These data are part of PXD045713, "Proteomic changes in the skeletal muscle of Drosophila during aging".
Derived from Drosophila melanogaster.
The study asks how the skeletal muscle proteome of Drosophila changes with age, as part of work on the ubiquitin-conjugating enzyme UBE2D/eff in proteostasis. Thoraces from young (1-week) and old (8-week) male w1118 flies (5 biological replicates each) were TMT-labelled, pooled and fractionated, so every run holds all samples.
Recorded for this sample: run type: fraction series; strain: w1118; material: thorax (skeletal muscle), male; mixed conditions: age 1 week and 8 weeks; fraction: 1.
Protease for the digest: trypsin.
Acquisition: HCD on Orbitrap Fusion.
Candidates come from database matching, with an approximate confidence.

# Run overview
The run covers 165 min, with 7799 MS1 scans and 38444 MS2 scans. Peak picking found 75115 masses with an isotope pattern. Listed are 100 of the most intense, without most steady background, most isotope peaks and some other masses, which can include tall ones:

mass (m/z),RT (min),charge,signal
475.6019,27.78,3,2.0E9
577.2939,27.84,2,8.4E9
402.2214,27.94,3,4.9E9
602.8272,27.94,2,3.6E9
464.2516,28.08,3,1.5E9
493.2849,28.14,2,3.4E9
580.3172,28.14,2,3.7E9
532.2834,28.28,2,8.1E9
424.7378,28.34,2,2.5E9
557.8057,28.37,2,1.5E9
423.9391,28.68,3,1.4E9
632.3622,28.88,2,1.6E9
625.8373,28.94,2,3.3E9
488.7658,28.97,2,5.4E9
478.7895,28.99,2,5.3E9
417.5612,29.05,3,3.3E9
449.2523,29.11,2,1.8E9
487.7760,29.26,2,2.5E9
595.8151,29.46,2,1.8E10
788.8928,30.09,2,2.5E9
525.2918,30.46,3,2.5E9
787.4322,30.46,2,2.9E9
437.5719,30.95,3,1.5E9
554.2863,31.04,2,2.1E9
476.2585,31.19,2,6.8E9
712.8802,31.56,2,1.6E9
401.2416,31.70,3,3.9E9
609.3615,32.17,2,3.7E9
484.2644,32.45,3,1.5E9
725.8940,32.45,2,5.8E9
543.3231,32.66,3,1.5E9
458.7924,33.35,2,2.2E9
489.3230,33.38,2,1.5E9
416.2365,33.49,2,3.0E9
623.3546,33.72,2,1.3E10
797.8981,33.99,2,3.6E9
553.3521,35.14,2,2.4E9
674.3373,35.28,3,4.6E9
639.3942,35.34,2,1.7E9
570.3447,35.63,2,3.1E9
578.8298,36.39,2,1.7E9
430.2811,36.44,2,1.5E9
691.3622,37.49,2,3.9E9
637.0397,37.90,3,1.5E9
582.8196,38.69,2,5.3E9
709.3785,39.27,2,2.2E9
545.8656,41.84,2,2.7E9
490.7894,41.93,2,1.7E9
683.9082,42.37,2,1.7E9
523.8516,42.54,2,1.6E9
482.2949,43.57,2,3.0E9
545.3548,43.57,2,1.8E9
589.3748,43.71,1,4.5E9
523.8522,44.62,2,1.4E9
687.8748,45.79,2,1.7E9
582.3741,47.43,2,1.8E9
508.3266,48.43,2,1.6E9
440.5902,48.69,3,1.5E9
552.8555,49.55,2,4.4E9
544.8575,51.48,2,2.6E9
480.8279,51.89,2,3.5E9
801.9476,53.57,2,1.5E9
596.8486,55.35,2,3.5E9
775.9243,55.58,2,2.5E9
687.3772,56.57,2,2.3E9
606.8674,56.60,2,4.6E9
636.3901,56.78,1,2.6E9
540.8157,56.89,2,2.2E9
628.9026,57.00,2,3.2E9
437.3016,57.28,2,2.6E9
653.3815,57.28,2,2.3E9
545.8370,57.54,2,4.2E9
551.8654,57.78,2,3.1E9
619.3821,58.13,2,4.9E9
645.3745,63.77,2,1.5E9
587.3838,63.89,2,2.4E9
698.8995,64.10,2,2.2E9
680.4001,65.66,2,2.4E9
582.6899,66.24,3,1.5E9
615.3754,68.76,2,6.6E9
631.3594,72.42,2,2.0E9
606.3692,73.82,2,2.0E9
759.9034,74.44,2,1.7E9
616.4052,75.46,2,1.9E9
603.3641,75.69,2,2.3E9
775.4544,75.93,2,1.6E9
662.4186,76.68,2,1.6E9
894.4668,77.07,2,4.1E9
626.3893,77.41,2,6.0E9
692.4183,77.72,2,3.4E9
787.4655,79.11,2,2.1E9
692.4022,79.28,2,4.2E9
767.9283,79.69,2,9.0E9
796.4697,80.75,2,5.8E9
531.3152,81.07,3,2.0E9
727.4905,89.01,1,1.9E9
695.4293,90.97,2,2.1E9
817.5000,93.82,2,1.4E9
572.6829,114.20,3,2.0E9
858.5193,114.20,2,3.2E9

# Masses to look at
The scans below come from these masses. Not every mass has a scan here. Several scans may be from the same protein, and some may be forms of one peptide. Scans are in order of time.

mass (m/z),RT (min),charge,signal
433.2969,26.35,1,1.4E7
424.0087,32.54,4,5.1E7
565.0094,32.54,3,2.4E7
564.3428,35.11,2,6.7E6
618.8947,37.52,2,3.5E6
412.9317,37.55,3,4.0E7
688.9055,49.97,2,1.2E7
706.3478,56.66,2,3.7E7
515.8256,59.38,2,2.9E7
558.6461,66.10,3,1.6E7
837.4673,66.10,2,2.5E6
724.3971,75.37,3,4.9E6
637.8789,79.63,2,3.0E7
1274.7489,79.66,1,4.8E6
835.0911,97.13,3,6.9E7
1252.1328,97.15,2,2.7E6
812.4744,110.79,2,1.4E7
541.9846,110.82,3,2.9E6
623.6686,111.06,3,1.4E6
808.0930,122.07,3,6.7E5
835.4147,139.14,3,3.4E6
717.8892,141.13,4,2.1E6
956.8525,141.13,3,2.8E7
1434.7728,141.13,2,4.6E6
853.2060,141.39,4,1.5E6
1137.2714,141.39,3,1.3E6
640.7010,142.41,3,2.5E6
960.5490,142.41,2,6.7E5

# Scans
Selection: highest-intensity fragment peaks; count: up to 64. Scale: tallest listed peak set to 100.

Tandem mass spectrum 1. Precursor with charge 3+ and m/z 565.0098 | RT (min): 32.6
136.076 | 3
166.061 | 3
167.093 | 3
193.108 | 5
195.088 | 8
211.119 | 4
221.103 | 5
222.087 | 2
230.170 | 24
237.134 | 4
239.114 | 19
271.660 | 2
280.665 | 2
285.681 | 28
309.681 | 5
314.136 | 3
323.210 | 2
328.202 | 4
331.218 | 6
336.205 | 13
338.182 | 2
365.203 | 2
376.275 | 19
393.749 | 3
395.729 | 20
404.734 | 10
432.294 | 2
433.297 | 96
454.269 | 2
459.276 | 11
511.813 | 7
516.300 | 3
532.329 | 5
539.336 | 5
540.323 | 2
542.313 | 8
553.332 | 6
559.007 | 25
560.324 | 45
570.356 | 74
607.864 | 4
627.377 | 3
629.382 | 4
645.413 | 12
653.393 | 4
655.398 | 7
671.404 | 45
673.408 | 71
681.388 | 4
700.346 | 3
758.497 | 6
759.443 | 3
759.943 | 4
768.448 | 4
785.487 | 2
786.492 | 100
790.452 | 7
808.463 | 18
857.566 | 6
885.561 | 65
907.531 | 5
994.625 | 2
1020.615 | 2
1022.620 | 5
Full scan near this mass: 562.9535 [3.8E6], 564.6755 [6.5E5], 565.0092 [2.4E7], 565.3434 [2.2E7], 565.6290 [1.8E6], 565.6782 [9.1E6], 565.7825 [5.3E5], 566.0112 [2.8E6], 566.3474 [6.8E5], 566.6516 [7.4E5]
Fragment matches: y1 = 376.275 | y2 = 433.297 | y3 = 570.356 | y3^2 = 285.681 | y4 = 671.404 | y4^2 = 336.205 | y5 = 808.463 | y5^2 = 404.734 | y6 = 907.531 | y6^2 = 454.269 | y7 = 1020.615 | b1 = 331.218 | b2 = 459.276 | b3 = 560.324 | b4 = 673.408 | b5 = 786.492 | b6 = 885.561 | b7 = 1022.620 | b7^2 = 511.813 | y3-17 = 553.332 | y4-18 = 653.393 | y5-18 = 790.452 | y5-18^2 = 395.729 | b3-18 = 542.313 | b4-18 = 655.398 | a3 = 532.329 | a4 = 645.413 | a5 = 758.497 | a6 = 857.566 | a7 = 994.625 | parent-18^3 = 559.007 | internal HG-28 = 167.093 | internal HG = 195.088 | internal HT-28 = 211.119 | internal HT-18 = 221.103 | internal VH = 237.134 | internal HT = 239.114 | internal VHT = 338.182 | tag ion = 230.170
Sequence: (tmt)-TQTILVHTHGK(tmt) (99%)
Source protein: Isoform B of V-type proton ATPase subunit H (VhaSFD, Q9V3J1-2)

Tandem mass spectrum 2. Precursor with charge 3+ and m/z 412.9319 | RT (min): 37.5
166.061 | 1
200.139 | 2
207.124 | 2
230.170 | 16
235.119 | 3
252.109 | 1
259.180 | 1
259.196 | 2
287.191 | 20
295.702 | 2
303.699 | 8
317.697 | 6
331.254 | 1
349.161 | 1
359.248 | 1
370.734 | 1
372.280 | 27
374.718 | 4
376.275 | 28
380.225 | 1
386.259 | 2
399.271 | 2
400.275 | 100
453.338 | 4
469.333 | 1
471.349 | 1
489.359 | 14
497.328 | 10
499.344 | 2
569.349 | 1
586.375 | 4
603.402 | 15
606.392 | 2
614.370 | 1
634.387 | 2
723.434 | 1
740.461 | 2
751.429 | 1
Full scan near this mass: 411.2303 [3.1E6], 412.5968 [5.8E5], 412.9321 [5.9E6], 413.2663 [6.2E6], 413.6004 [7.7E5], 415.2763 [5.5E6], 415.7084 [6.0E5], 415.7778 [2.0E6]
Fragment matches: y1 = 376.275 | y2 = 489.359 | y3 = 603.402 | y4 = 740.461 | y4^2 = 370.734 | b1 = 287.191 | b2 = 400.275 | b3 = 497.328 | b4 = 634.387 | b4^2 = 317.697 | b5^2 = 374.718 | y1-17 = 359.248 | y2-18 = 471.349 | y3-17 = 586.375 | y4-17 = 723.434 | a1 = 259.196 | a2 = 372.280 | a3 = 469.333 | a4 = 606.392 | internal PH-28 = 207.124 | internal PH = 235.119 | internal HN = 252.109 | internal PHN = 349.161 | tag ion = 230.170
Sequence: (tmt)-GLPHNIK(tmt) (99%)
Source protein: MIP18 family protein galla-1 (galla-1, Q9V968)

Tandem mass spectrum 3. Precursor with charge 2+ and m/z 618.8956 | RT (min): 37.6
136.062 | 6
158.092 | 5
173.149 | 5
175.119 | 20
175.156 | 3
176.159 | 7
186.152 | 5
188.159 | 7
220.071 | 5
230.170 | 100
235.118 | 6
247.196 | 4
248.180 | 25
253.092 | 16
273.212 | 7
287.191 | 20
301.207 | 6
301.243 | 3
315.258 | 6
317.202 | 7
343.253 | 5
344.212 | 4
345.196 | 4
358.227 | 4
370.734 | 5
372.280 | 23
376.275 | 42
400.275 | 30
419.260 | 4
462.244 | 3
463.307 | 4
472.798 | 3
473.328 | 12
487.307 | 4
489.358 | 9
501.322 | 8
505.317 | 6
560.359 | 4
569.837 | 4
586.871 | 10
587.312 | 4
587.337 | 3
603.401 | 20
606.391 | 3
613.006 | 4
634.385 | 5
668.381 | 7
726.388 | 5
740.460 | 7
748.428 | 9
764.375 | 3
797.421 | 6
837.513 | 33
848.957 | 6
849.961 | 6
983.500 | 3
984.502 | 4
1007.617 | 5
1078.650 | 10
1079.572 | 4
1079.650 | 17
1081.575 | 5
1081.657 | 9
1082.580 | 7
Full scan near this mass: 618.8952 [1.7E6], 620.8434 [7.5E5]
Same neutral mass as scan 2, in a different charge state and at about the same time. Recurring here: scan 2's b1, b2, b4, y1, y2, y3, y4 and y4^2.
Fragment matches: y1 = 376.275 | y2 = 489.358 | y3 = 603.401 | y4 = 740.460 | y4^2 = 370.734 | y5 = 837.513 | y5^2 = 419.260 | b1 = 287.191 | b2 = 400.275 | b4 = 634.385 | b5 = 748.428 | a2 = 372.280 | a4 = 606.391 | internal LPHN = 462.244 | tag ion = 230.170
Sequence: (tmt)-GLPHNIK(tmt) (99%)
Source protein: MIP18 family protein galla-1 (galla-1, Q9V968)

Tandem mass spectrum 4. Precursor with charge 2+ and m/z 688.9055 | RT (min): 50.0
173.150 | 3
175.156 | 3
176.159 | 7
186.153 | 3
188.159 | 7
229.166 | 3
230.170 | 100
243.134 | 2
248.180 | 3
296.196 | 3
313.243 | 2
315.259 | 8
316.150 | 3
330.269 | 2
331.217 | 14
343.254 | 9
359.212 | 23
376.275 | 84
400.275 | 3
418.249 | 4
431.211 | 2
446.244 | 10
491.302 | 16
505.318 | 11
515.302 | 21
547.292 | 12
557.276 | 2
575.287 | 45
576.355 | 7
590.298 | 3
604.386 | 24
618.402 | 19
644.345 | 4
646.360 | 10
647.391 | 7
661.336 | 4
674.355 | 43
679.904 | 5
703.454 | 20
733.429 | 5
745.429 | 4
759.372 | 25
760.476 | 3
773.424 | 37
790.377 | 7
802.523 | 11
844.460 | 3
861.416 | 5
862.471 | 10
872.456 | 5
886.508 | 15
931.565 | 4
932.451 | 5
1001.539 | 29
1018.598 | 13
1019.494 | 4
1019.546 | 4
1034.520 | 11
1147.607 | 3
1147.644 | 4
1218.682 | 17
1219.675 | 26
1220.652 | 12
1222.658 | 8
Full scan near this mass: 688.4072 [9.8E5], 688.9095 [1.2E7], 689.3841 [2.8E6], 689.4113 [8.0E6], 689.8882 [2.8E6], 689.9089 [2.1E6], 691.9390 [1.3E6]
Fragment matches: y1 = 376.275 | y2 = 491.302 | y3 = 604.386 | y4 = 703.454 | y5 = 802.523 | y6 = 931.565 | y7 = 1018.598 | b1 = 359.212 | b2 = 446.244 | b3 = 575.287 | b4 = 674.355 | b5 = 773.424 | b6 = 886.508 | b7 = 1001.539 | b3-18 = 557.276 | a1 = 331.217 | a2 = 418.249 | a3 = 547.292 | a4 = 646.360 | a5 = 745.429 | parent-18^2 = 679.904 | internal SEV = 316.150 | tag ion = 230.170
Sequence: (tmt)-ESEVVLDK(tmt) (99%)
Source protein: Ribosome quality control complex subunit NEMF homolog (Clbn, Q9VBX1)
Probable co-eluting peptide: (tmt)-LGDEDLEK(tmt) (2+), giving b2 = 400.275 | y2 = 505.318 | b3 = 515.302 | y3 = 618.402 | b4 = 644.345 | y4 = 733.429 | b5 = 759.372 | y5 = 862.471 | b6 = 872.456 | y7 = 1034.520

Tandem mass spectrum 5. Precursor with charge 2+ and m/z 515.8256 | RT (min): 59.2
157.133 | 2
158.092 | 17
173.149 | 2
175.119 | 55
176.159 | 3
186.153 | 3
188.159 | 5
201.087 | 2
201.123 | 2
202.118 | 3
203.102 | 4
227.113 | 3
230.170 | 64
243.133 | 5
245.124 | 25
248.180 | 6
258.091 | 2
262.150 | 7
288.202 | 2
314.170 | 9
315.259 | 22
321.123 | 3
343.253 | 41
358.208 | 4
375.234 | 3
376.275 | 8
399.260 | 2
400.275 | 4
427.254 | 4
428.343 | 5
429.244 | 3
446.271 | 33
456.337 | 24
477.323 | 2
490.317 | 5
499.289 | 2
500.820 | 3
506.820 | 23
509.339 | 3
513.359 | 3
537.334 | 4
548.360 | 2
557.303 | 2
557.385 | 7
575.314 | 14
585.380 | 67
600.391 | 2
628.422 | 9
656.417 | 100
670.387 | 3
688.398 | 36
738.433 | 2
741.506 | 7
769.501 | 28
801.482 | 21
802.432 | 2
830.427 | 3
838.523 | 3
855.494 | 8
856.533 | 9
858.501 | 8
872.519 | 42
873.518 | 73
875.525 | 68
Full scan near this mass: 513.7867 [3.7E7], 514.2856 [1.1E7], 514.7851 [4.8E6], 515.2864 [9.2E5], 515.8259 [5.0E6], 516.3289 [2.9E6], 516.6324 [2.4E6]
Fragment matches: y1 = 175.119 | y2 = 262.150 | y3 = 375.234 | y4 = 446.271 | y5 = 575.314 | y6 = 688.398 | b1 = 343.253 | b2 = 456.337 | b3 = 585.380 | b4 = 656.417 | b5 = 769.501 | b6 = 856.533 | y1-17 = 158.092 | y2-17 = 245.124 | y3-17 = 358.208 | y4-17 = 429.244 | y5-18 = 557.303 | y6-18 = 670.387 | b6-18 = 838.523 | a1 = 315.259 | a2 = 428.343 | a3 = 557.385 | a4 = 628.422 | a5 = 741.506 | parent-18^2 = 506.820 | internal EA = 201.087 | internal IS = 201.123 | internal IE = 243.133 | internal IEA = 314.170 | internal IEAI = 427.254 | tag ion = 230.170
Sequence: (tmt)-LIEAISR (70%); (tmt)-LLEALSR (25%)
Mass alone cannot separate the I and L versions.
Source protein: Dynein heavy chain, cytoplasmic (Dhc64C, P37276)

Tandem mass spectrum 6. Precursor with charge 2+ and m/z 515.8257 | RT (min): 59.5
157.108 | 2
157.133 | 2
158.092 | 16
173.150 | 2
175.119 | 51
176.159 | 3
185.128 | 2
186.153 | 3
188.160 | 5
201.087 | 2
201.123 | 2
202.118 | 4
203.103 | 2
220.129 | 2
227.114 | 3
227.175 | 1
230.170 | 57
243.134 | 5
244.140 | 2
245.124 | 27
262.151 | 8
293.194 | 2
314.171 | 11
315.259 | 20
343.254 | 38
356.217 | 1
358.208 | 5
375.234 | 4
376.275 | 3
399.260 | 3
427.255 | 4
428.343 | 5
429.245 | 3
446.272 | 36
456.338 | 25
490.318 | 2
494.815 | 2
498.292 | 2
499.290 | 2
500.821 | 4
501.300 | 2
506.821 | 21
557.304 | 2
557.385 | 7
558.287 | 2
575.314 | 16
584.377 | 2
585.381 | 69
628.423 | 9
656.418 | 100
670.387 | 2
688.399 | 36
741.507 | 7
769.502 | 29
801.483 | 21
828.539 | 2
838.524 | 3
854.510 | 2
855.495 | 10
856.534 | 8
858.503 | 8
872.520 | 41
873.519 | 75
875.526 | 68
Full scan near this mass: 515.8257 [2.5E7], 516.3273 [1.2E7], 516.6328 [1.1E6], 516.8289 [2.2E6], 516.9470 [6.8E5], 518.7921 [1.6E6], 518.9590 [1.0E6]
Fragment matches: y1 = 175.119 | y2 = 262.151 | y3 = 375.234 | y4 = 446.272 | y5 = 575.314 | y6 = 688.399 | b1 = 343.254 | b2 = 456.338 | b3 = 585.381 | b4 = 656.418 | b5 = 769.502 | b6 = 856.534 | y1-18 = 157.108 | y1-17 = 158.092 | y2-18 = 244.140 | y2-17 = 245.124 | y3-17 = 358.208 | y4-17 = 429.245 | y5-18 = 557.304 | y5-17 = 558.287 | y6-18 = 670.387 | b6-18 = 838.524 | a1 = 315.259 | a2 = 428.343 | a3 = 557.385 | a4 = 628.423 | a5 = 741.507 | a6 = 828.539 | parent-18^2 = 506.821 | internal AI-28 = 157.133 | internal AI = 185.128 | internal EA = 201.087 | internal IS = 201.123 | internal IE = 243.134 | internal IEA = 314.171 | internal IEAI = 427.255 | tag ion = 230.170
Sequence: (tmt)-LIEAISR (70%); (tmt)-LLEALSR (25%)
Mass alone cannot separate the I and L versions.
Source protein: Dynein heavy chain, cytoplasmic (Dhc64C, P37276)

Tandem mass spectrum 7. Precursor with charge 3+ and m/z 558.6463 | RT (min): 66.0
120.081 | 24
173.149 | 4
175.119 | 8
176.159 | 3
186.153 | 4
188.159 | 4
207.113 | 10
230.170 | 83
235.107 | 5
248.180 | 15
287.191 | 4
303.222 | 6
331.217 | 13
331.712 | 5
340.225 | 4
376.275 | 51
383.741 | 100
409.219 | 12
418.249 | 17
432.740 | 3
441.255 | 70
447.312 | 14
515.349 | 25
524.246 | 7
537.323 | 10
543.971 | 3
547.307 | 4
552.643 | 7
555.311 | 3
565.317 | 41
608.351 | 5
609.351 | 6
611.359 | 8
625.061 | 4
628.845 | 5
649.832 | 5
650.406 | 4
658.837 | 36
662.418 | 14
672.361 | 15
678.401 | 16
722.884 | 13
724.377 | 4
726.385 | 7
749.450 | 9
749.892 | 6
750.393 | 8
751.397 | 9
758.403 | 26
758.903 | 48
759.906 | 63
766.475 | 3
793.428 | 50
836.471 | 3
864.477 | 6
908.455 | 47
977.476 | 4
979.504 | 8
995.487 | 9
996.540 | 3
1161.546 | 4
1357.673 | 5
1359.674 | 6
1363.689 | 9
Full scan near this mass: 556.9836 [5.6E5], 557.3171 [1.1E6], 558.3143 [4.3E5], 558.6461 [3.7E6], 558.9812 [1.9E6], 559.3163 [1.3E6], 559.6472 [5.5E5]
Fragment matches: y1 = 376.275 | y3^2 = 340.225 | y4 = 766.475 | y4^2 = 383.741 | y5^2 = 441.255 | y7^2 = 555.311 | y8^2 = 628.845 | y9^2 = 672.361 | b1 = 331.217 | b2 = 418.249 | b3 = 565.317 | b4 = 678.401 | b5 = 793.428 | b6 = 908.455 | b7 = 995.487 | b9^2 = 649.832 | y2-17 = 515.349 | y3-17 = 662.418 | y3-17^2 = 331.712 | y4-17 = 749.450 | y5-17 = 864.477 | y5-17^2 = 432.740 | y6-17 = 979.504 | b3-18 = 547.307 | b7-18 = 977.476 | a1 = 303.222 | a3 = 537.323 | a4 = 650.406 | parent-18^3 = 552.643 | internal SF-28 = 207.113 | internal SF = 235.107 | immonium F = 120.081 | tag ion = 230.170
Sequence: (tmt)-TSFLDDSFRK(tmt) (99%)
Source protein: Dynein heavy chain, cytoplasmic (Dhc64C, P37276)

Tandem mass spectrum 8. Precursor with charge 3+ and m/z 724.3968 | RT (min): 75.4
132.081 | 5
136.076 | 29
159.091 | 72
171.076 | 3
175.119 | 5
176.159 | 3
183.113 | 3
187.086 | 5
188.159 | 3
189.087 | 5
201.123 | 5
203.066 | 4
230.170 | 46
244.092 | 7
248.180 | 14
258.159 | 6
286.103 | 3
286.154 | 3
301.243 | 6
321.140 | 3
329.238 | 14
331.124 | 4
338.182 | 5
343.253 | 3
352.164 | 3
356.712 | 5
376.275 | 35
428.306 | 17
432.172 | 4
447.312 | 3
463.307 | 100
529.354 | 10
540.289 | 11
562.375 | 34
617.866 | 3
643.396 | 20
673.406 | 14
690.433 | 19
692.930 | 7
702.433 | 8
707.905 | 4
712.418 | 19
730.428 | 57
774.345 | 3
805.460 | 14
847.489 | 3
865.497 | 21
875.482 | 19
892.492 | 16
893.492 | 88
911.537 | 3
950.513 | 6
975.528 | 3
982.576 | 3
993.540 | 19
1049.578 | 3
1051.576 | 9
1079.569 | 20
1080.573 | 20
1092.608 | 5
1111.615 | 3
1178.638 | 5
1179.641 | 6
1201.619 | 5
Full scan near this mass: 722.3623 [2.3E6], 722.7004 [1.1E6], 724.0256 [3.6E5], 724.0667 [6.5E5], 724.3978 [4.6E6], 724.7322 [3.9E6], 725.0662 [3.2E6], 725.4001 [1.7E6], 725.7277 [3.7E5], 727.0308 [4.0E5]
Fragment matches: y1 = 376.275 | y2 = 463.307 | y3 = 562.375 | y4 = 690.433 | y5 = 805.460 | y6 = 892.492 | y7 = 993.540 | y8 = 1092.608 | b1 = 329.238 | b2 = 428.306 | b3 = 529.354 | b4 = 643.396 | b5 = 730.428 | b6 = 893.492 | b7 = 1079.569 | b8 = 1178.638 | y4-17 = 673.406 | y7-18 = 975.528 | b5-18 = 712.418 | b6-18 = 875.482 | a1 = 301.243 | a5 = 702.433 | a6 = 865.497 | a7 = 1051.576 | internal TS-18 = 171.076 | internal VT-18 = 183.113 | internal TS = 189.087 | internal VT = 201.123 | internal SD = 203.066 | internal DQ = 244.092 | internal WV-28 = 258.159 | internal WV = 286.154 | internal SDQ = 331.124 | internal TSDQ = 432.172 | immonium Y = 136.076 | immonium W = 159.091 | tag ion = 230.170 | b7 13C = 1080.573 | b8 13C = 1179.641
Sequence: (tmt)-VVTNSYWVTSDQVSK(tmt) (99%)
Source protein: Ribosome quality control complex subunit NEMF homolog (Clbn, Q9VBX1)

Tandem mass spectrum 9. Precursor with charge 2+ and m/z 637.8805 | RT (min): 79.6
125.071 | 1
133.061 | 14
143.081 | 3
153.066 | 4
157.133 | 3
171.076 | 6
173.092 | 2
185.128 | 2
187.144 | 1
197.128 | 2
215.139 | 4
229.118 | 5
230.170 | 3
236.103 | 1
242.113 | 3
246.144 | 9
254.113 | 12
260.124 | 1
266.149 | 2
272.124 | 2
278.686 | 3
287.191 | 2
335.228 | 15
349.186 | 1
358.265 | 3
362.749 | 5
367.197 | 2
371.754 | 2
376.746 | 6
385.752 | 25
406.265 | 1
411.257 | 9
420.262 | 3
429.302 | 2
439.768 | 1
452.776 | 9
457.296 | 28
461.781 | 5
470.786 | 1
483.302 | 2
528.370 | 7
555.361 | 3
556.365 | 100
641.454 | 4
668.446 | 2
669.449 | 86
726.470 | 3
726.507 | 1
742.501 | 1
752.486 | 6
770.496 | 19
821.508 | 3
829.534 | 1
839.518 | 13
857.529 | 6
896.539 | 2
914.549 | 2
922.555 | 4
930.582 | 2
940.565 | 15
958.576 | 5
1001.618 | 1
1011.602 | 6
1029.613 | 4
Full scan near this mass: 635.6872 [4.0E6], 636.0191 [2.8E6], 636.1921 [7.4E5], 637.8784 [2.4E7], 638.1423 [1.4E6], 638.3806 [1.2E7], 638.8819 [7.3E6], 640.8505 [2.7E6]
Fragment matches: y1 = 133.061 | y2 = 246.144 | b1 = 287.191 | b3 = 457.296 | b4 = 556.365 | b5 = 669.449 | b6 = 770.496 | b7 = 857.529 | b8 = 958.576 | b9 = 1029.613 | y2-17 = 229.118 | b6-18 = 752.486 | b7-18 = 839.518 | b8-18 = 940.565 | b9-18 = 1011.602 | a2 = 358.265 | a3 = 429.302 | a4 = 528.370 | a5 = 641.454 | a6 = 742.501 | a7 = 829.534 | a8 = 930.582 | a9 = 1001.618 | internal AL-28 = 157.133 | internal TA = 173.092 | internal AL = 185.128 | internal LT-28 = 187.144 | internal LT-18 = 197.128 | internal LT = 215.139 | internal STA-18 = 242.113 | internal STA = 260.124 | tag ion = 230.170
Sequence: (tmt)-GVAVLTSTALN (99%)
Source protein: Dynein heavy chain, cytoplasmic (Dhc64C, P37276)

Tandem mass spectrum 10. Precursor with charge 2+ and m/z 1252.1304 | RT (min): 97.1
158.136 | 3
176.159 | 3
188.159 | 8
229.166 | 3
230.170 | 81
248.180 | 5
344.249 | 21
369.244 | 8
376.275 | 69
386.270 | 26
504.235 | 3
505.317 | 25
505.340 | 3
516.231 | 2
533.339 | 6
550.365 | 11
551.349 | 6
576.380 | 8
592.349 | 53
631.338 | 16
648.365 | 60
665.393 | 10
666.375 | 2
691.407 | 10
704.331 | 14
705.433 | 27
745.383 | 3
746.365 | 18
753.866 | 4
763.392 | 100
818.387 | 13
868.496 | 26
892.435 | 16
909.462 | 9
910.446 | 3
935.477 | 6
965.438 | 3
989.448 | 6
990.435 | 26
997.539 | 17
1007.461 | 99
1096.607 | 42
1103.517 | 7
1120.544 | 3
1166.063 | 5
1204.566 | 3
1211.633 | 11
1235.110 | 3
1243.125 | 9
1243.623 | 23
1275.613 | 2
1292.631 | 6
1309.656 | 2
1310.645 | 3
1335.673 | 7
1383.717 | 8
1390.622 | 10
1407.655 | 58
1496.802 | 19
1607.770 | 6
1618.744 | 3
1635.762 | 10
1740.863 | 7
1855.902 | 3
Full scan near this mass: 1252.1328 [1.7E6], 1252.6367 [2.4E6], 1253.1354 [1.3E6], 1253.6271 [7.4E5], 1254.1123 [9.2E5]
Fragment matches: y1 = 376.275 | y2 = 505.317 | y3 = 592.349 | y4 = 705.433 | y5 = 868.496 | y6 = 997.539 | y7 = 1096.607 | y8 = 1211.633 | y10 = 1383.717 | y11 = 1496.802 | y13 = 1740.863 | y14 = 1855.902 | b1 = 386.270 | b2 = 533.339 | b3 = 648.365 | b4 = 763.392 | b5 = 892.435 | b6 = 1007.461 | b7 = 1120.544 | b9 = 1292.631 | b10 = 1407.655 | b10^2 = 704.331 | b11^2 = 753.866 | b12 = 1635.762 | b12^2 = 818.387 | b3-17 = 631.338 | b4-18 = 745.383 | b4-17 = 746.365 | b6-18 = 989.448 | b6-17 = 990.435 | b7-17 = 1103.517 | b8-17 = 1204.566 | b9-17 = 1275.613 | b10-17 = 1390.622 | b12-17 = 1618.744 | a2 = 505.340 | a12 = 1607.770 | parent-18^2 = 1243.125 | parent-17^2 = 1243.623 | tag ion = 230.170
Sequence: (tmt)-RFDDEDITADVEYLSEK(tmt) (99%)
Source protein: Isoform B of V-type proton ATPase subunit H (VhaSFD, Q9V3J1-2) (or a close relative)

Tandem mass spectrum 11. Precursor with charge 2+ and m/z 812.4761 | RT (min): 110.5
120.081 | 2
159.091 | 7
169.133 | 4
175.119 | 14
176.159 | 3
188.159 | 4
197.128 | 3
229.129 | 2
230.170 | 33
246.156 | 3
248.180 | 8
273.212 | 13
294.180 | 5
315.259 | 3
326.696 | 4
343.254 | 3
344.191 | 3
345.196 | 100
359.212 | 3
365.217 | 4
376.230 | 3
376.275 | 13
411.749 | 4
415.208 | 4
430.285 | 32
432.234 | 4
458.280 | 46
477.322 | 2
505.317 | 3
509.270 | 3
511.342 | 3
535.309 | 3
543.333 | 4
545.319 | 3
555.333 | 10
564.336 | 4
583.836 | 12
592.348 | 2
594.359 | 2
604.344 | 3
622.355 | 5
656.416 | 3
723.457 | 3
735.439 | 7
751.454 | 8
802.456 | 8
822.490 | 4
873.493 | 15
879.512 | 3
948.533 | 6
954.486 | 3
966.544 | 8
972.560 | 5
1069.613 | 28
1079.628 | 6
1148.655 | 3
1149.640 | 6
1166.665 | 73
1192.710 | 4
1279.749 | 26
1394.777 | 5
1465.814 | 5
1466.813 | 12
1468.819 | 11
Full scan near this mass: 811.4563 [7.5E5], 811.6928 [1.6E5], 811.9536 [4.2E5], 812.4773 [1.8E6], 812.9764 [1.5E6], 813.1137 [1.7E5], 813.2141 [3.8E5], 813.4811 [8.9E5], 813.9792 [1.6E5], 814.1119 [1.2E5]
Fragment matches: y1 = 175.119 | y2 = 246.156 | y3 = 432.234 | y4 = 545.319 | y7 = 802.456 | y8 = 873.493 | y9 = 972.560 | y10 = 1069.613 | y10^2 = 535.309 | y11 = 1166.665 | y11^2 = 583.836 | y12 = 1279.749 | b1 = 345.196 | b2 = 458.280 | b3 = 555.333 | b5 = 751.454 | b6 = 822.490 | b7 = 879.512 | b8 = 966.544 | b9 = 1079.628 | b10 = 1192.710 | y2-17 = 229.129 | y3-17 = 415.208 | y11-18 = 1148.655 | y11-17 = 1149.640 | b8-18 = 948.533 | a2 = 430.285 | a5 = 723.457 | internal PV-28 = 169.133 | internal PV = 197.128 | internal PPV = 294.180 | internal PPVA = 365.217 | internal PPVAGS = 509.270 | immonium W = 159.091 | tag ion = 230.170
Sequence: (tmt)-DLPPVAGSIIWAR (99%)
Source protein: Dynein heavy chain, cytoplasmic (Dhc64C, P37276)

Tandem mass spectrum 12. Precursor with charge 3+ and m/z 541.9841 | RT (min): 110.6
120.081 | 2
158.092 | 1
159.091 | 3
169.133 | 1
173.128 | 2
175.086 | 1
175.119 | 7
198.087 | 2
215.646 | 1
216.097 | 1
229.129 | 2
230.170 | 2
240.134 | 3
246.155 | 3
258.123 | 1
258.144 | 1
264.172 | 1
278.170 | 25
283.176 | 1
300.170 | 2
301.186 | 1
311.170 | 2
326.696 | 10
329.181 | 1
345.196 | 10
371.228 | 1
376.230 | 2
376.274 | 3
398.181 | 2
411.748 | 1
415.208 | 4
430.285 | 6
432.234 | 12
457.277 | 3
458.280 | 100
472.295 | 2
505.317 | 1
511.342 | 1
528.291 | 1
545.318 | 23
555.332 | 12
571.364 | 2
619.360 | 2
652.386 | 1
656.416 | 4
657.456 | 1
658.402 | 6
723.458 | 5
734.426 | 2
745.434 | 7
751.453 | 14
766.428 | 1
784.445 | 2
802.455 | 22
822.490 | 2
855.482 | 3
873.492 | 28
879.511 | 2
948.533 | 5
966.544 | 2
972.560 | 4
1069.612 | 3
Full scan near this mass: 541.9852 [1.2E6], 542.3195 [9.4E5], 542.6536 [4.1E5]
The same neutral mass as scan 11, at another charge and at about the same time. Recurring here: scan 11's y1, y2, y3, y4, y7, y8, y9 and y10.
Fragment matches: y1 = 175.119 | y2 = 246.155 | y3 = 432.234 | y4 = 545.318 | y5 = 658.402 | y6 = 745.434 | y7 = 802.455 | y8 = 873.492 | y9 = 972.560 | y10 = 1069.612 | b1 = 345.196 | b2 = 458.280 | b3 = 555.332 | b4 = 652.386 | b5 = 751.453 | b6 = 822.490 | b7 = 879.511 | b8 = 966.544 | y1-17 = 158.092 | y2-17 = 229.129 | y3-17 = 415.208 | y4-17 = 528.291 | y7-18 = 784.445 | y8-18 = 855.482 | b8-18 = 948.533 | a2 = 430.285 | a5 = 723.458 | internal AGS-18 = 198.087 | internal AGS = 216.097 | internal GSI-18 = 240.134 | internal WA = 258.123 | internal GSI = 258.144 | internal IW = 300.170 | internal AGSI = 329.181 | internal GSII = 371.228 | immonium W = 159.091 | tag ion = 230.170
Sequence: (tmt)-DLPPVAGSIIWAR (99%)
Source protein: Dynein heavy chain, cytoplasmic (Dhc64C, P37276)

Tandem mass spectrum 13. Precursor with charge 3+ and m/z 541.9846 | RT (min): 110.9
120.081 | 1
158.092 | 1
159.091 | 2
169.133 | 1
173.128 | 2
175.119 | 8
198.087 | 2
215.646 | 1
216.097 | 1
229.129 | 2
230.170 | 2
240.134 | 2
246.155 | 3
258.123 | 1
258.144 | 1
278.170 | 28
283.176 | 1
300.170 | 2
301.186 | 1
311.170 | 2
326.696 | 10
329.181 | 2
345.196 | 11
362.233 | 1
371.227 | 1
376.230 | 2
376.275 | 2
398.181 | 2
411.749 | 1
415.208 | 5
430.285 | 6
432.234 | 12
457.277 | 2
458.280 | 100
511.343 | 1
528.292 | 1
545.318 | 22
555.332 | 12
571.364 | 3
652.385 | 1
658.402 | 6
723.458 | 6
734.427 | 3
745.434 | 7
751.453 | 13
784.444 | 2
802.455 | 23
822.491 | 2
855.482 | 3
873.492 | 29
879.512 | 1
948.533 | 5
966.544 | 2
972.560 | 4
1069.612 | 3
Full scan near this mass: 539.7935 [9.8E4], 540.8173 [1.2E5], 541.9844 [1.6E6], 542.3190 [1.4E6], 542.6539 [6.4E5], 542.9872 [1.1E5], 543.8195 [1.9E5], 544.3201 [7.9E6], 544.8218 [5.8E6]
The same precursor as scan 12 and at about the same time. The peaks in common include scan 12's y3, y4, y5, y6, y7, y8, y9 and y10.
Fragment matches: y1 = 175.119 | y2 = 246.155 | y3 = 432.234 | y4 = 545.318 | y5 = 658.402 | y6 = 745.434 | y7 = 802.455 | y8 = 873.492 | y9 = 972.560 | y10 = 1069.612 | b1 = 345.196 | b2 = 458.280 | b3 = 555.332 | b4 = 652.385 | b5 = 751.453 | b6 = 822.491 | b7 = 879.512 | b8 = 966.544 | y1-17 = 158.092 | y2-17 = 229.129 | y3-17 = 415.208 | y4-17 = 528.292 | y7-18 = 784.444 | y8-18 = 855.482 | b8-18 = 948.533 | a2 = 430.285 | a5 = 723.458 | internal AGS-18 = 198.087 | internal AGS = 216.097 | internal GSI-18 = 240.134 | internal WA = 258.123 | internal GSI = 258.144 | internal IW = 300.170 | internal AGSI = 329.181 | internal GSII = 371.227 | immonium W = 159.091 | tag ion = 230.170
Sequence: (tmt)-DLPPVAGSIIWAR (99%)
Source protein: Dynein heavy chain, cytoplasmic (Dhc64C, P37276)

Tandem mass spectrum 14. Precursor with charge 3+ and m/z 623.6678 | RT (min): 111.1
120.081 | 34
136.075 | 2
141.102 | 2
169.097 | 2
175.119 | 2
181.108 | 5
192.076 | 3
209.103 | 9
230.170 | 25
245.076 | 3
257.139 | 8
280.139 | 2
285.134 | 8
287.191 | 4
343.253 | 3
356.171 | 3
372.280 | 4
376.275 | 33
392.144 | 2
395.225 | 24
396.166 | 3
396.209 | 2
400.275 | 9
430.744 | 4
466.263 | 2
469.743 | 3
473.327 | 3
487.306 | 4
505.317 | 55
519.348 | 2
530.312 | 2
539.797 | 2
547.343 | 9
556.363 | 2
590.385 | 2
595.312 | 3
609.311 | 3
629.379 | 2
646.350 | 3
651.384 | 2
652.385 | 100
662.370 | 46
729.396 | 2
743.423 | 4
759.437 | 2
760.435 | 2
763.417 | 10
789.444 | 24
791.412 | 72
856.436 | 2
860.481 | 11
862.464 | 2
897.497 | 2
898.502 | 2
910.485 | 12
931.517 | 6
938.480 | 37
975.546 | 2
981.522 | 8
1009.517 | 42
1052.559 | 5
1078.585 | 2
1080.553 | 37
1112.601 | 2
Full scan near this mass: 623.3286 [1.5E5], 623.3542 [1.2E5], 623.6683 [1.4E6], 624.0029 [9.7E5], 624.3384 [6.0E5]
Fragment matches: y1 = 376.275 | y2 = 505.317 | y3 = 652.385 | y4 = 789.444 | y4^2 = 395.225 | y5 = 860.481 | y5^2 = 430.744 | y6 = 931.517 | y6^2 = 466.263 | y7 = 1078.585 | y7^2 = 539.797 | b1 = 287.191 | b2 = 400.275 | b3 = 547.343 | b4 = 662.370 | b5 = 791.412 | b6 = 938.480 | b7 = 1009.517 | b8 = 1080.553 | b9^2 = 609.311 | y2-18 = 487.306 | y8-18^2 = 595.312 | a2 = 372.280 | a3 = 519.348 | a5 = 763.417 | a6 = 910.485 | a7 = 981.522 | a8 = 1052.559 | internal AH-28 = 181.108 | internal AH = 209.103 | internal DE = 245.076 | internal HF-28 = 257.139 | internal AAH = 280.139 | internal HF = 285.134 | internal AHF = 356.171 | internal FDE = 392.144 | immonium F = 120.081 | tag ion = 230.170
Sequence: (tmt)-GLFDEFAAHFEK(tmt) (99%)
Source protein: Uncharacterized protein, isoform A (Dmel\CG15611, A1ZAQ4)

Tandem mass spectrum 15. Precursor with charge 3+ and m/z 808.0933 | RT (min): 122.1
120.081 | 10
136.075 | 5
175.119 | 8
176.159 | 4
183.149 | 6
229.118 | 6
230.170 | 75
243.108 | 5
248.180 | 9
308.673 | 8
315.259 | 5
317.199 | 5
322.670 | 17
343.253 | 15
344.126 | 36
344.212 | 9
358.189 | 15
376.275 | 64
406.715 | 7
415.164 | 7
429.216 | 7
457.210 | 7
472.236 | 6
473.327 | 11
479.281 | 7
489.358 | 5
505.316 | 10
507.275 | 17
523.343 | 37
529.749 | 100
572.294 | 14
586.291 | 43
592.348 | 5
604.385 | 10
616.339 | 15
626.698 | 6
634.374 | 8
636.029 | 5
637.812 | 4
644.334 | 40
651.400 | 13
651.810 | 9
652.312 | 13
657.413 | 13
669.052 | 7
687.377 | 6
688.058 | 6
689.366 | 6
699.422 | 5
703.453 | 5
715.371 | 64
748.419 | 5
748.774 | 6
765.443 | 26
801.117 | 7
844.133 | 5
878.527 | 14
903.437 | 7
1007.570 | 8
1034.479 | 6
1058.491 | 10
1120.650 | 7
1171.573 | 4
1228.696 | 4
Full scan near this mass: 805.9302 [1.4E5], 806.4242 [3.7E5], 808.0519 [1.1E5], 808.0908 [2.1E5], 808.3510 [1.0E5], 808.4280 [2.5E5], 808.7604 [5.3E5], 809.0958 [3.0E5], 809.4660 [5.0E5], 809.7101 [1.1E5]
Fragment matches: y1 = 376.275 | y2 = 523.343 | y3 = 651.400 | y4 = 765.443 | y5 = 878.527 | y6 = 1007.570 | y7 = 1120.650 | b1 = 344.212 | b2 = 507.275 | b3 = 644.334 | b3^2 = 322.670 | b4 = 715.371 | b4^2 = 358.189 | b5^2 = 406.715 | b6^2 = 472.236 | b7 = 1058.491 | b7^2 = 529.749 | b8 = 1171.573 | b8^2 = 586.291 | b9^2 = 651.810 | y3-17 = 634.374 | y4-17 = 748.419 | a2 = 479.281 | a3 = 616.339 | a4 = 687.377 | internal DL = 229.118 | internal NQ = 243.108 | internal PMD = 344.126 | internal APMD = 415.164 | internal PMDL = 457.210 | immonium F = 120.081 | immonium Y = 136.075 | tag ion = 230.170 | b9^2 13C = 652.312
Sequence: (tmt)-NYHAPMDLMLELNQFK(tmt) (99%)
Source protein: Alpha-1,2-mannosyltransferase Alg9 (Alg9, Q9VBV8)

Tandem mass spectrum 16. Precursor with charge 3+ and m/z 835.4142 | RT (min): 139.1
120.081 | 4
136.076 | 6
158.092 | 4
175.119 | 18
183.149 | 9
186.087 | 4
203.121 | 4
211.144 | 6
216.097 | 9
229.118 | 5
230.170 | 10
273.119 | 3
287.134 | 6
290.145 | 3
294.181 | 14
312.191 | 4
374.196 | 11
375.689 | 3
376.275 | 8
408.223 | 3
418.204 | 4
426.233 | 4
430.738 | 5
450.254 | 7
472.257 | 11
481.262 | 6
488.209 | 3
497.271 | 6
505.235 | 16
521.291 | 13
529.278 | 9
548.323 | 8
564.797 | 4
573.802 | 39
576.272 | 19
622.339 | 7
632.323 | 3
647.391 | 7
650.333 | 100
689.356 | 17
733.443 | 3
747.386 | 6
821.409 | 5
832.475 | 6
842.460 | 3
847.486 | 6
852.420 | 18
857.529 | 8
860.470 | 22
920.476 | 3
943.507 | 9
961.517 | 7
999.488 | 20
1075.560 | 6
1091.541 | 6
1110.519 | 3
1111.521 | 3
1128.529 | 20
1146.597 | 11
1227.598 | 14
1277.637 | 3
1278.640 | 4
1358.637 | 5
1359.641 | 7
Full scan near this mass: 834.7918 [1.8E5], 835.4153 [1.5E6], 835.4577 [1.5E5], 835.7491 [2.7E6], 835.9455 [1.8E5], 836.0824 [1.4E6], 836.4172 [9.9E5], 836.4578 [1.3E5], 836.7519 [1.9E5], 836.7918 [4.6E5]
Fragment matches: y1 = 175.119 | y2 = 290.145 | y3 = 418.204 | y4 = 505.235 | y5 = 576.272 | y6 = 689.356 | y7 = 852.420 | y8 = 999.488 | y9 = 1128.529 | y10 = 1227.598 | y11 = 1358.637 | b2 = 450.254 | b3 = 521.291 | b4 = 650.333 | b5 = 747.386 | b6 = 860.470 | b7 = 961.517 | b8 = 1075.560 | b9 = 1146.597 | b10 = 1277.637 | y1-17 = 158.092 | y2-17 = 273.119 | y4-17 = 488.209 | y9-18 = 1110.519 | b4-18 = 632.323 | b6-18 = 842.460 | b7-18 = 943.507 | a4 = 622.339 | a6 = 832.475 | internal PL-28 = 183.149 | internal NA = 186.087 | internal PL = 211.144 | internal TN = 216.097 | internal VE = 229.118 | internal TNA = 287.134 | internal PLT-18 = 294.181 | internal PLT = 312.191 | internal PLTN = 426.233 | internal PLTNA = 497.271 | immonium F = 120.081 | immonium Y = 136.076 | tag ion = 230.170 | y9-18 13C = 1111.521 | b10 13C = 1278.640 | y11 13C = 1359.641
Sequence: (tmt)-GYAEPLTNAMVEFYLASQDR (99%)
Source protein: Dynein heavy chain, cytoplasmic (Dhc64C, P37276)

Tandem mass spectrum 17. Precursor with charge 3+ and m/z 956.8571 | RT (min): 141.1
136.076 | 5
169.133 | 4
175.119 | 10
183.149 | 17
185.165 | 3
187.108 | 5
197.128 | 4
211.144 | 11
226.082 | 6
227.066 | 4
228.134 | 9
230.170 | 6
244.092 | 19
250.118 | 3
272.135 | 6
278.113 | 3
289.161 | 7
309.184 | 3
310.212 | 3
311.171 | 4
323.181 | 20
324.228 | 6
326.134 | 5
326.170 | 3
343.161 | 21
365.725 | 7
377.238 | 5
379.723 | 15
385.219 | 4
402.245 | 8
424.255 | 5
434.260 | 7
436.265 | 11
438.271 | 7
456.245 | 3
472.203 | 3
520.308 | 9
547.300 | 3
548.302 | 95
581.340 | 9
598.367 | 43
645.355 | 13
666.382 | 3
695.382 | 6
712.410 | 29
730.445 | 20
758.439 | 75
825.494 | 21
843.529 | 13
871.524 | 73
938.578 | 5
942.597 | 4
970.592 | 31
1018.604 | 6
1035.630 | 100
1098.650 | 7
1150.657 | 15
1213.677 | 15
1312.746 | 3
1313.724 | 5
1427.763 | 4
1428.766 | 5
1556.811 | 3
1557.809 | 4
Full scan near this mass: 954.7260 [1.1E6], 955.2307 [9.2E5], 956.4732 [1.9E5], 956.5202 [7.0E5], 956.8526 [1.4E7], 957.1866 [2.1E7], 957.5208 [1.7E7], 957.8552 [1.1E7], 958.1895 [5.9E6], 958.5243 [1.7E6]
Fragment matches: y1 = 175.119 | y2 = 289.161 | y3 = 402.245 | y5 = 598.367 | y6 = 712.410 | y7 = 825.494 | y8 = 938.578 | y9 = 1035.630 | y10 = 1150.657 | y11 = 1313.724 | y12 = 1427.763 | y13 = 1556.811 | b1 = 377.238 | b2 = 434.260 | b3 = 548.302 | b4 = 645.355 | b5 = 758.439 | b6 = 871.524 | b7 = 970.592 | b8 = 1098.650 | b9 = 1213.677 | b10 = 1312.746 | y2-17 = 272.135 | y3-17 = 385.219 | y5-17 = 581.340 | y6-17 = 695.382 | y9-17 = 1018.604 | a3 = 520.308 | a5 = 730.445 | a6 = 843.529 | a7 = 942.597 | internal PV-28 = 169.133 | internal PL-28 = 183.149 | internal PV = 197.128 | internal PL = 211.144 | internal VQ = 228.134 | internal QD = 244.092 | internal NY-28 = 250.118 | internal NY = 278.113 | internal PVL = 310.212 | internal NPV = 311.171 | internal PLL = 324.228 | internal DPI = 326.170 | internal VQD = 343.161 | internal LNPV = 424.255 | internal NPLL = 438.271 | internal LVQD = 456.245 | internal QDVE = 472.203 | internal PLLVQD = 666.382 | immonium Y = 136.076 | tag ion = 230.170 | y12 13C = 1428.766 | y13 13C = 1557.809
Sequence: (tmt)-FGNPLLVQDVENYDPILNPVLNR (99%)
Source protein: Dynein heavy chain, cytoplasmic (Dhc64C, P37276)

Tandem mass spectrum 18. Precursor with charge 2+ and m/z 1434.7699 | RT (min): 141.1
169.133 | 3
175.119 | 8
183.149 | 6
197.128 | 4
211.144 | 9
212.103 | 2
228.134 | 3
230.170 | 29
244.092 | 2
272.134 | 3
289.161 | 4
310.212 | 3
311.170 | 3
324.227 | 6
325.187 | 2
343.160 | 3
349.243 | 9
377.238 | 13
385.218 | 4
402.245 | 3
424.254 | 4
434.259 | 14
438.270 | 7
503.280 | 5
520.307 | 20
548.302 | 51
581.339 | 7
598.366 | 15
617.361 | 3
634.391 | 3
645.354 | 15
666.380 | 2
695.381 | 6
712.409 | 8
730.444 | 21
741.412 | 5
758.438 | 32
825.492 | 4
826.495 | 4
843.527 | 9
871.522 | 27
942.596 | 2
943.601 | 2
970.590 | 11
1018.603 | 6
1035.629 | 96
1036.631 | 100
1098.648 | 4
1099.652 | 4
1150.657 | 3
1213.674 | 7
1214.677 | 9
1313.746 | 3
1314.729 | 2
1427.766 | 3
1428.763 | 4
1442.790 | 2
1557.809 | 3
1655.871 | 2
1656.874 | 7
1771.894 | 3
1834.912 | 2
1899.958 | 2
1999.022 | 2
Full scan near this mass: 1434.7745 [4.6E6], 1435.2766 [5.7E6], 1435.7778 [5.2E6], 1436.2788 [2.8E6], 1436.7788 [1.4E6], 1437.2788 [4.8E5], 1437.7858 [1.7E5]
The same neutral mass as scan 17, in a different charge state and at about the same time. Recurring here: scan 17's y2, y3, y5, y6, y7, y9, y10 and y12.
Fragment matches: y1 = 175.119 | y2 = 289.161 | y3 = 402.245 | y5 = 598.366 | y6 = 712.409 | y7 = 825.492 | y9 = 1035.629 | y10 = 1150.657 | y12 = 1427.766 | y14 = 1655.871 | b1 = 377.238 | b2 = 434.259 | b3 = 548.302 | b4 = 645.354 | b5 = 758.438 | b6 = 871.522 | b7 = 970.590 | b8 = 1098.648 | b9 = 1213.674 | y2-17 = 272.134 | y3-17 = 385.218 | y5-17 = 581.339 | y6-17 = 695.381 | y9-17 = 1018.603 | b5-17 = 741.412 | a1 = 349.243 | a3 = 520.307 | a4 = 617.361 | a5 = 730.444 | a6 = 843.527 | a7 = 942.596 | internal PV-28 = 169.133 | internal PL-28 = 183.149 | internal PV = 197.128 | internal PL = 211.144 | internal NP = 212.103 | internal VQ = 228.134 | internal QD = 244.092 | internal PVL = 310.212 | internal NPV = 311.170 | internal PLL = 324.227 | internal NPL = 325.187 | internal VQD = 343.160 | internal LNPV = 424.254 | internal NPLL = 438.270 | internal PILNPV = 634.391 | internal PLLVQD = 666.380 | tag ion = 230.170 | y7 13C = 826.495 | y9 13C = 1036.631 | b8 13C = 1099.652 | b9 13C = 1214.677 | y12 13C = 1428.763
Sequence: (tmt)-FGNPLLVQDVENYDPILNPVLNR (99%)
Source protein: Dynein heavy chain, cytoplasmic (Dhc64C, P37276)

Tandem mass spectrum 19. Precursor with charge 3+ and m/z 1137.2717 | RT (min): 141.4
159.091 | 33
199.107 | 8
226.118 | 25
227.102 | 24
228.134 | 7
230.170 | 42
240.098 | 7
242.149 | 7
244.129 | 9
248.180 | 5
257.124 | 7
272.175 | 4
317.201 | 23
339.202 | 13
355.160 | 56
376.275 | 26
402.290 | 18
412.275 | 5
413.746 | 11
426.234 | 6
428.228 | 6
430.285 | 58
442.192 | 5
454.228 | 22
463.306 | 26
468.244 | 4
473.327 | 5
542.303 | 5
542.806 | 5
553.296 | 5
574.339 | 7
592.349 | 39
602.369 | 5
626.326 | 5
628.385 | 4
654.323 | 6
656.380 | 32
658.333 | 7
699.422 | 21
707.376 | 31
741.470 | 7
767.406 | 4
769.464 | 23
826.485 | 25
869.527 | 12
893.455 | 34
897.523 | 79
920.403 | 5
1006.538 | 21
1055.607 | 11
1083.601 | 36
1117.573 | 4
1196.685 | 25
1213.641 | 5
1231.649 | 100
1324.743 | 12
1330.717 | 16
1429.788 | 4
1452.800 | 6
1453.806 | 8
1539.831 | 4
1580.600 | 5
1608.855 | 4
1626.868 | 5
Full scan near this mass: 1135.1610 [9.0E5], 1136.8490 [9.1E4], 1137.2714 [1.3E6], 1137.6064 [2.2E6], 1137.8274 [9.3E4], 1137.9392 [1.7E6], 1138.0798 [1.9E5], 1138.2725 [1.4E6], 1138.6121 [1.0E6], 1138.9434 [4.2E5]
Fragment matches: y1 = 376.275 | y2 = 463.306 | y3 = 592.349 | y4 = 707.376 | y5 = 893.455 | y6 = 1006.538 | y8 = 1231.649 | y9 = 1330.717 | y10 = 1429.788 | b1 = 317.201 | b2 = 430.285 | b4 = 656.380 | b5 = 769.464 | b6 = 826.485 | b7 = 897.523 | b8 = 1083.601 | b9 = 1196.685 | b10 = 1324.743 | b11 = 1452.800 | b12 = 1539.831 | b13 = 1626.868 | y3-18 = 574.339 | y7-17 = 1117.573 | y8-18 = 1213.641 | b2-18 = 412.275 | b13-18 = 1608.855 | a2 = 402.290 | a4 = 628.385 | a5 = 741.470 | a7 = 869.527 | a8 = 1055.607 | internal PE-28 = 199.107 | internal PQ = 226.118 | internal PE = 227.102 | internal QV = 228.134 | internal LQ = 242.149 | internal QQ = 257.124 | internal PQL = 339.202 | internal PEQ = 355.160 | internal WLQ = 428.228 | internal SPEQ = 442.192 | internal PEQV = 454.228 | internal PELGA = 468.244 | internal PEQVV = 553.296 | internal PELGAW = 654.323 | immonium W = 159.091 | tag ion = 230.170 | b11 13C = 1453.806
Sequence: (tmt)-SIPELGAWLQQSSPEQVVPQLWDESK(tmt) (99%)
Source protein: Dynein heavy chain, cytoplasmic (Dhc64C, P37276)

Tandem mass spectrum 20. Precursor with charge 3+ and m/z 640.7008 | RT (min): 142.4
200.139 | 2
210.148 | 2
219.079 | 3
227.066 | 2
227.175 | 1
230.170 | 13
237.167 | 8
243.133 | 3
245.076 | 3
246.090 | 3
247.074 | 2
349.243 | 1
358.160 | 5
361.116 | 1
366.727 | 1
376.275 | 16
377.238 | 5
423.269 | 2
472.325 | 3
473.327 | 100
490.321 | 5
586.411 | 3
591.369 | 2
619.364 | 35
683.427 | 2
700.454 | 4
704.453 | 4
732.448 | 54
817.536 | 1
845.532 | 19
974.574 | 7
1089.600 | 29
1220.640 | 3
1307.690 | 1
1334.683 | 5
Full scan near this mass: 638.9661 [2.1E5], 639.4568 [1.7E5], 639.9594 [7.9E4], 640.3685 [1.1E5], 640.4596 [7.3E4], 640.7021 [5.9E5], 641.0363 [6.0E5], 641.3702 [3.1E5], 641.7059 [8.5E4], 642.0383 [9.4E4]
Fragment matches: y1 = 376.275 | y2 = 473.327 | y2^2 = 237.167 | y3 = 586.411 | y4 = 700.454 | b1 = 377.238 | b2 = 490.321 | b3 = 619.364 | b4 = 732.448 | b5 = 845.532 | b6 = 974.574 | b7 = 1089.600 | b8 = 1220.640 | b9 = 1334.683 | y4-17 = 683.427 | a1 = 349.243 | a3 = 591.369 | a4 = 704.453 | a5 = 817.536 | internal DM-28 = 219.079 | internal ED-18 = 227.066 | internal II = 227.175 | internal LE = 243.133 | internal ED = 245.076 | internal MN = 246.090 | internal DM = 247.074 | internal IED = 358.160 | internal DMN = 361.116 | tag ion = 230.170
Sequence: (tmt)-FLEIIEDMNIPK(tmt) (99%)
Source protein: Protein diaphanous (dia, P48608)

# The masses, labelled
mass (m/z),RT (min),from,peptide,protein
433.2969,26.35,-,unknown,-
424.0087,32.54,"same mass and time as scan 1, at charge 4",(tmt)-TQTILVHTHGK(tmt),VhaSFD
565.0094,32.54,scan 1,(tmt)-TQTILVHTHGK(tmt),VhaSFD
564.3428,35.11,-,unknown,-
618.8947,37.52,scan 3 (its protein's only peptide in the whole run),(tmt)-GLPHNIK(tmt),galla-1 (rests on one peptide)
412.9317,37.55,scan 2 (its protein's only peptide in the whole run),(tmt)-GLPHNIK(tmt),galla-1 (rests on one peptide)
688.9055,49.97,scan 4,(tmt)-ESEVVLDK(tmt),Clbn
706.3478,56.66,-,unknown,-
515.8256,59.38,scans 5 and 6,(tmt)-LIEAISR (I or L uncertain),Dhc64C
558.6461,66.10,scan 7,(tmt)-TSFLDDSFRK(tmt),Dhc64C
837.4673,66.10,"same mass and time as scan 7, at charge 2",(tmt)-TSFLDDSFRK(tmt),Dhc64C
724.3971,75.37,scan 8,(tmt)-VVTNSYWVTSDQVSK(tmt),Clbn
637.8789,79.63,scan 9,(tmt)-GVAVLTSTALN,Dhc64C
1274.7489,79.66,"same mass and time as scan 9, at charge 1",(tmt)-GVAVLTSTALN,Dhc64C
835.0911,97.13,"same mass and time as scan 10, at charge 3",(tmt)-RFDDEDITADVEYLSEK(tmt),VhaSFD (or a close relative)
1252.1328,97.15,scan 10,(tmt)-RFDDEDITADVEYLSEK(tmt),VhaSFD (or a close relative)
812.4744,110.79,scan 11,(tmt)-DLPPVAGSIIWAR,Dhc64C
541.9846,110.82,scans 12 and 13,(tmt)-DLPPVAGSIIWAR,Dhc64C
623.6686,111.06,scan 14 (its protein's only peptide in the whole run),(tmt)-GLFDEFAAHFEK(tmt),"Uncharacterized protein, isoform A (A1ZAQ4) (rests on one peptide)"
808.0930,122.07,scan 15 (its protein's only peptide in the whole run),(tmt)-NYHAPMDLMLELNQFK(tmt),Alg9 (rests on one peptide)
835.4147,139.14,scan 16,(tmt)-GYAEPLTNAMVEFYLASQDR,Dhc64C
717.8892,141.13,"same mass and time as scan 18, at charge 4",(tmt)-FGNPLLVQDVENYDPILNPVLNR,Dhc64C
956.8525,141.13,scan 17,(tmt)-FGNPLLVQDVENYDPILNPVLNR,Dhc64C
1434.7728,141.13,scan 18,(tmt)-FGNPLLVQDVENYDPILNPVLNR,Dhc64C
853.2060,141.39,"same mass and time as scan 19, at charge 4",(tmt)-SIPELGAWLQQSSPEQVVPQLWDESK(tmt),Dhc64C
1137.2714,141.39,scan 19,(tmt)-SIPELGAWLQQSSPEQVVPQLWDESK(tmt),Dhc64C
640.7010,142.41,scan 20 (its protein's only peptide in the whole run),(tmt)-FLEIIEDMNIPK(tmt),dia (rests on one peptide)
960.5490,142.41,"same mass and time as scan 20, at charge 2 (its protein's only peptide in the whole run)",(tmt)-FLEIIEDMNIPK(tmt),dia (rests on one peptide)

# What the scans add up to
- Scans 1 and 10: 2 peptides of Isoform B of V-type proton ATPase subunit H (VhaSFD, Q9V3J1-2). These scans cover residues 187-197 and 378-394 of its 542 residues. 1 of the peptides could also come from a close relative.
- Scans 4 and 8: 2 peptides of Ribosome quality control complex subunit NEMF homolog (Clbn, Q9VBX1). These scans cover residues 607-621 and 748-755 of its 992 residues.
- Scans 5, 6, 7, 9, 11, 12, 13, 16, 17, 18 and 19: 7 peptides of Dynein heavy chain, cytoplasmic (Dhc64C, P37276). These scans cover residues 380-386, 634-646, 2749-2768, 3598-3607, 3615-3637, 3937-3962 and 4629-4639 of its 4639 residues.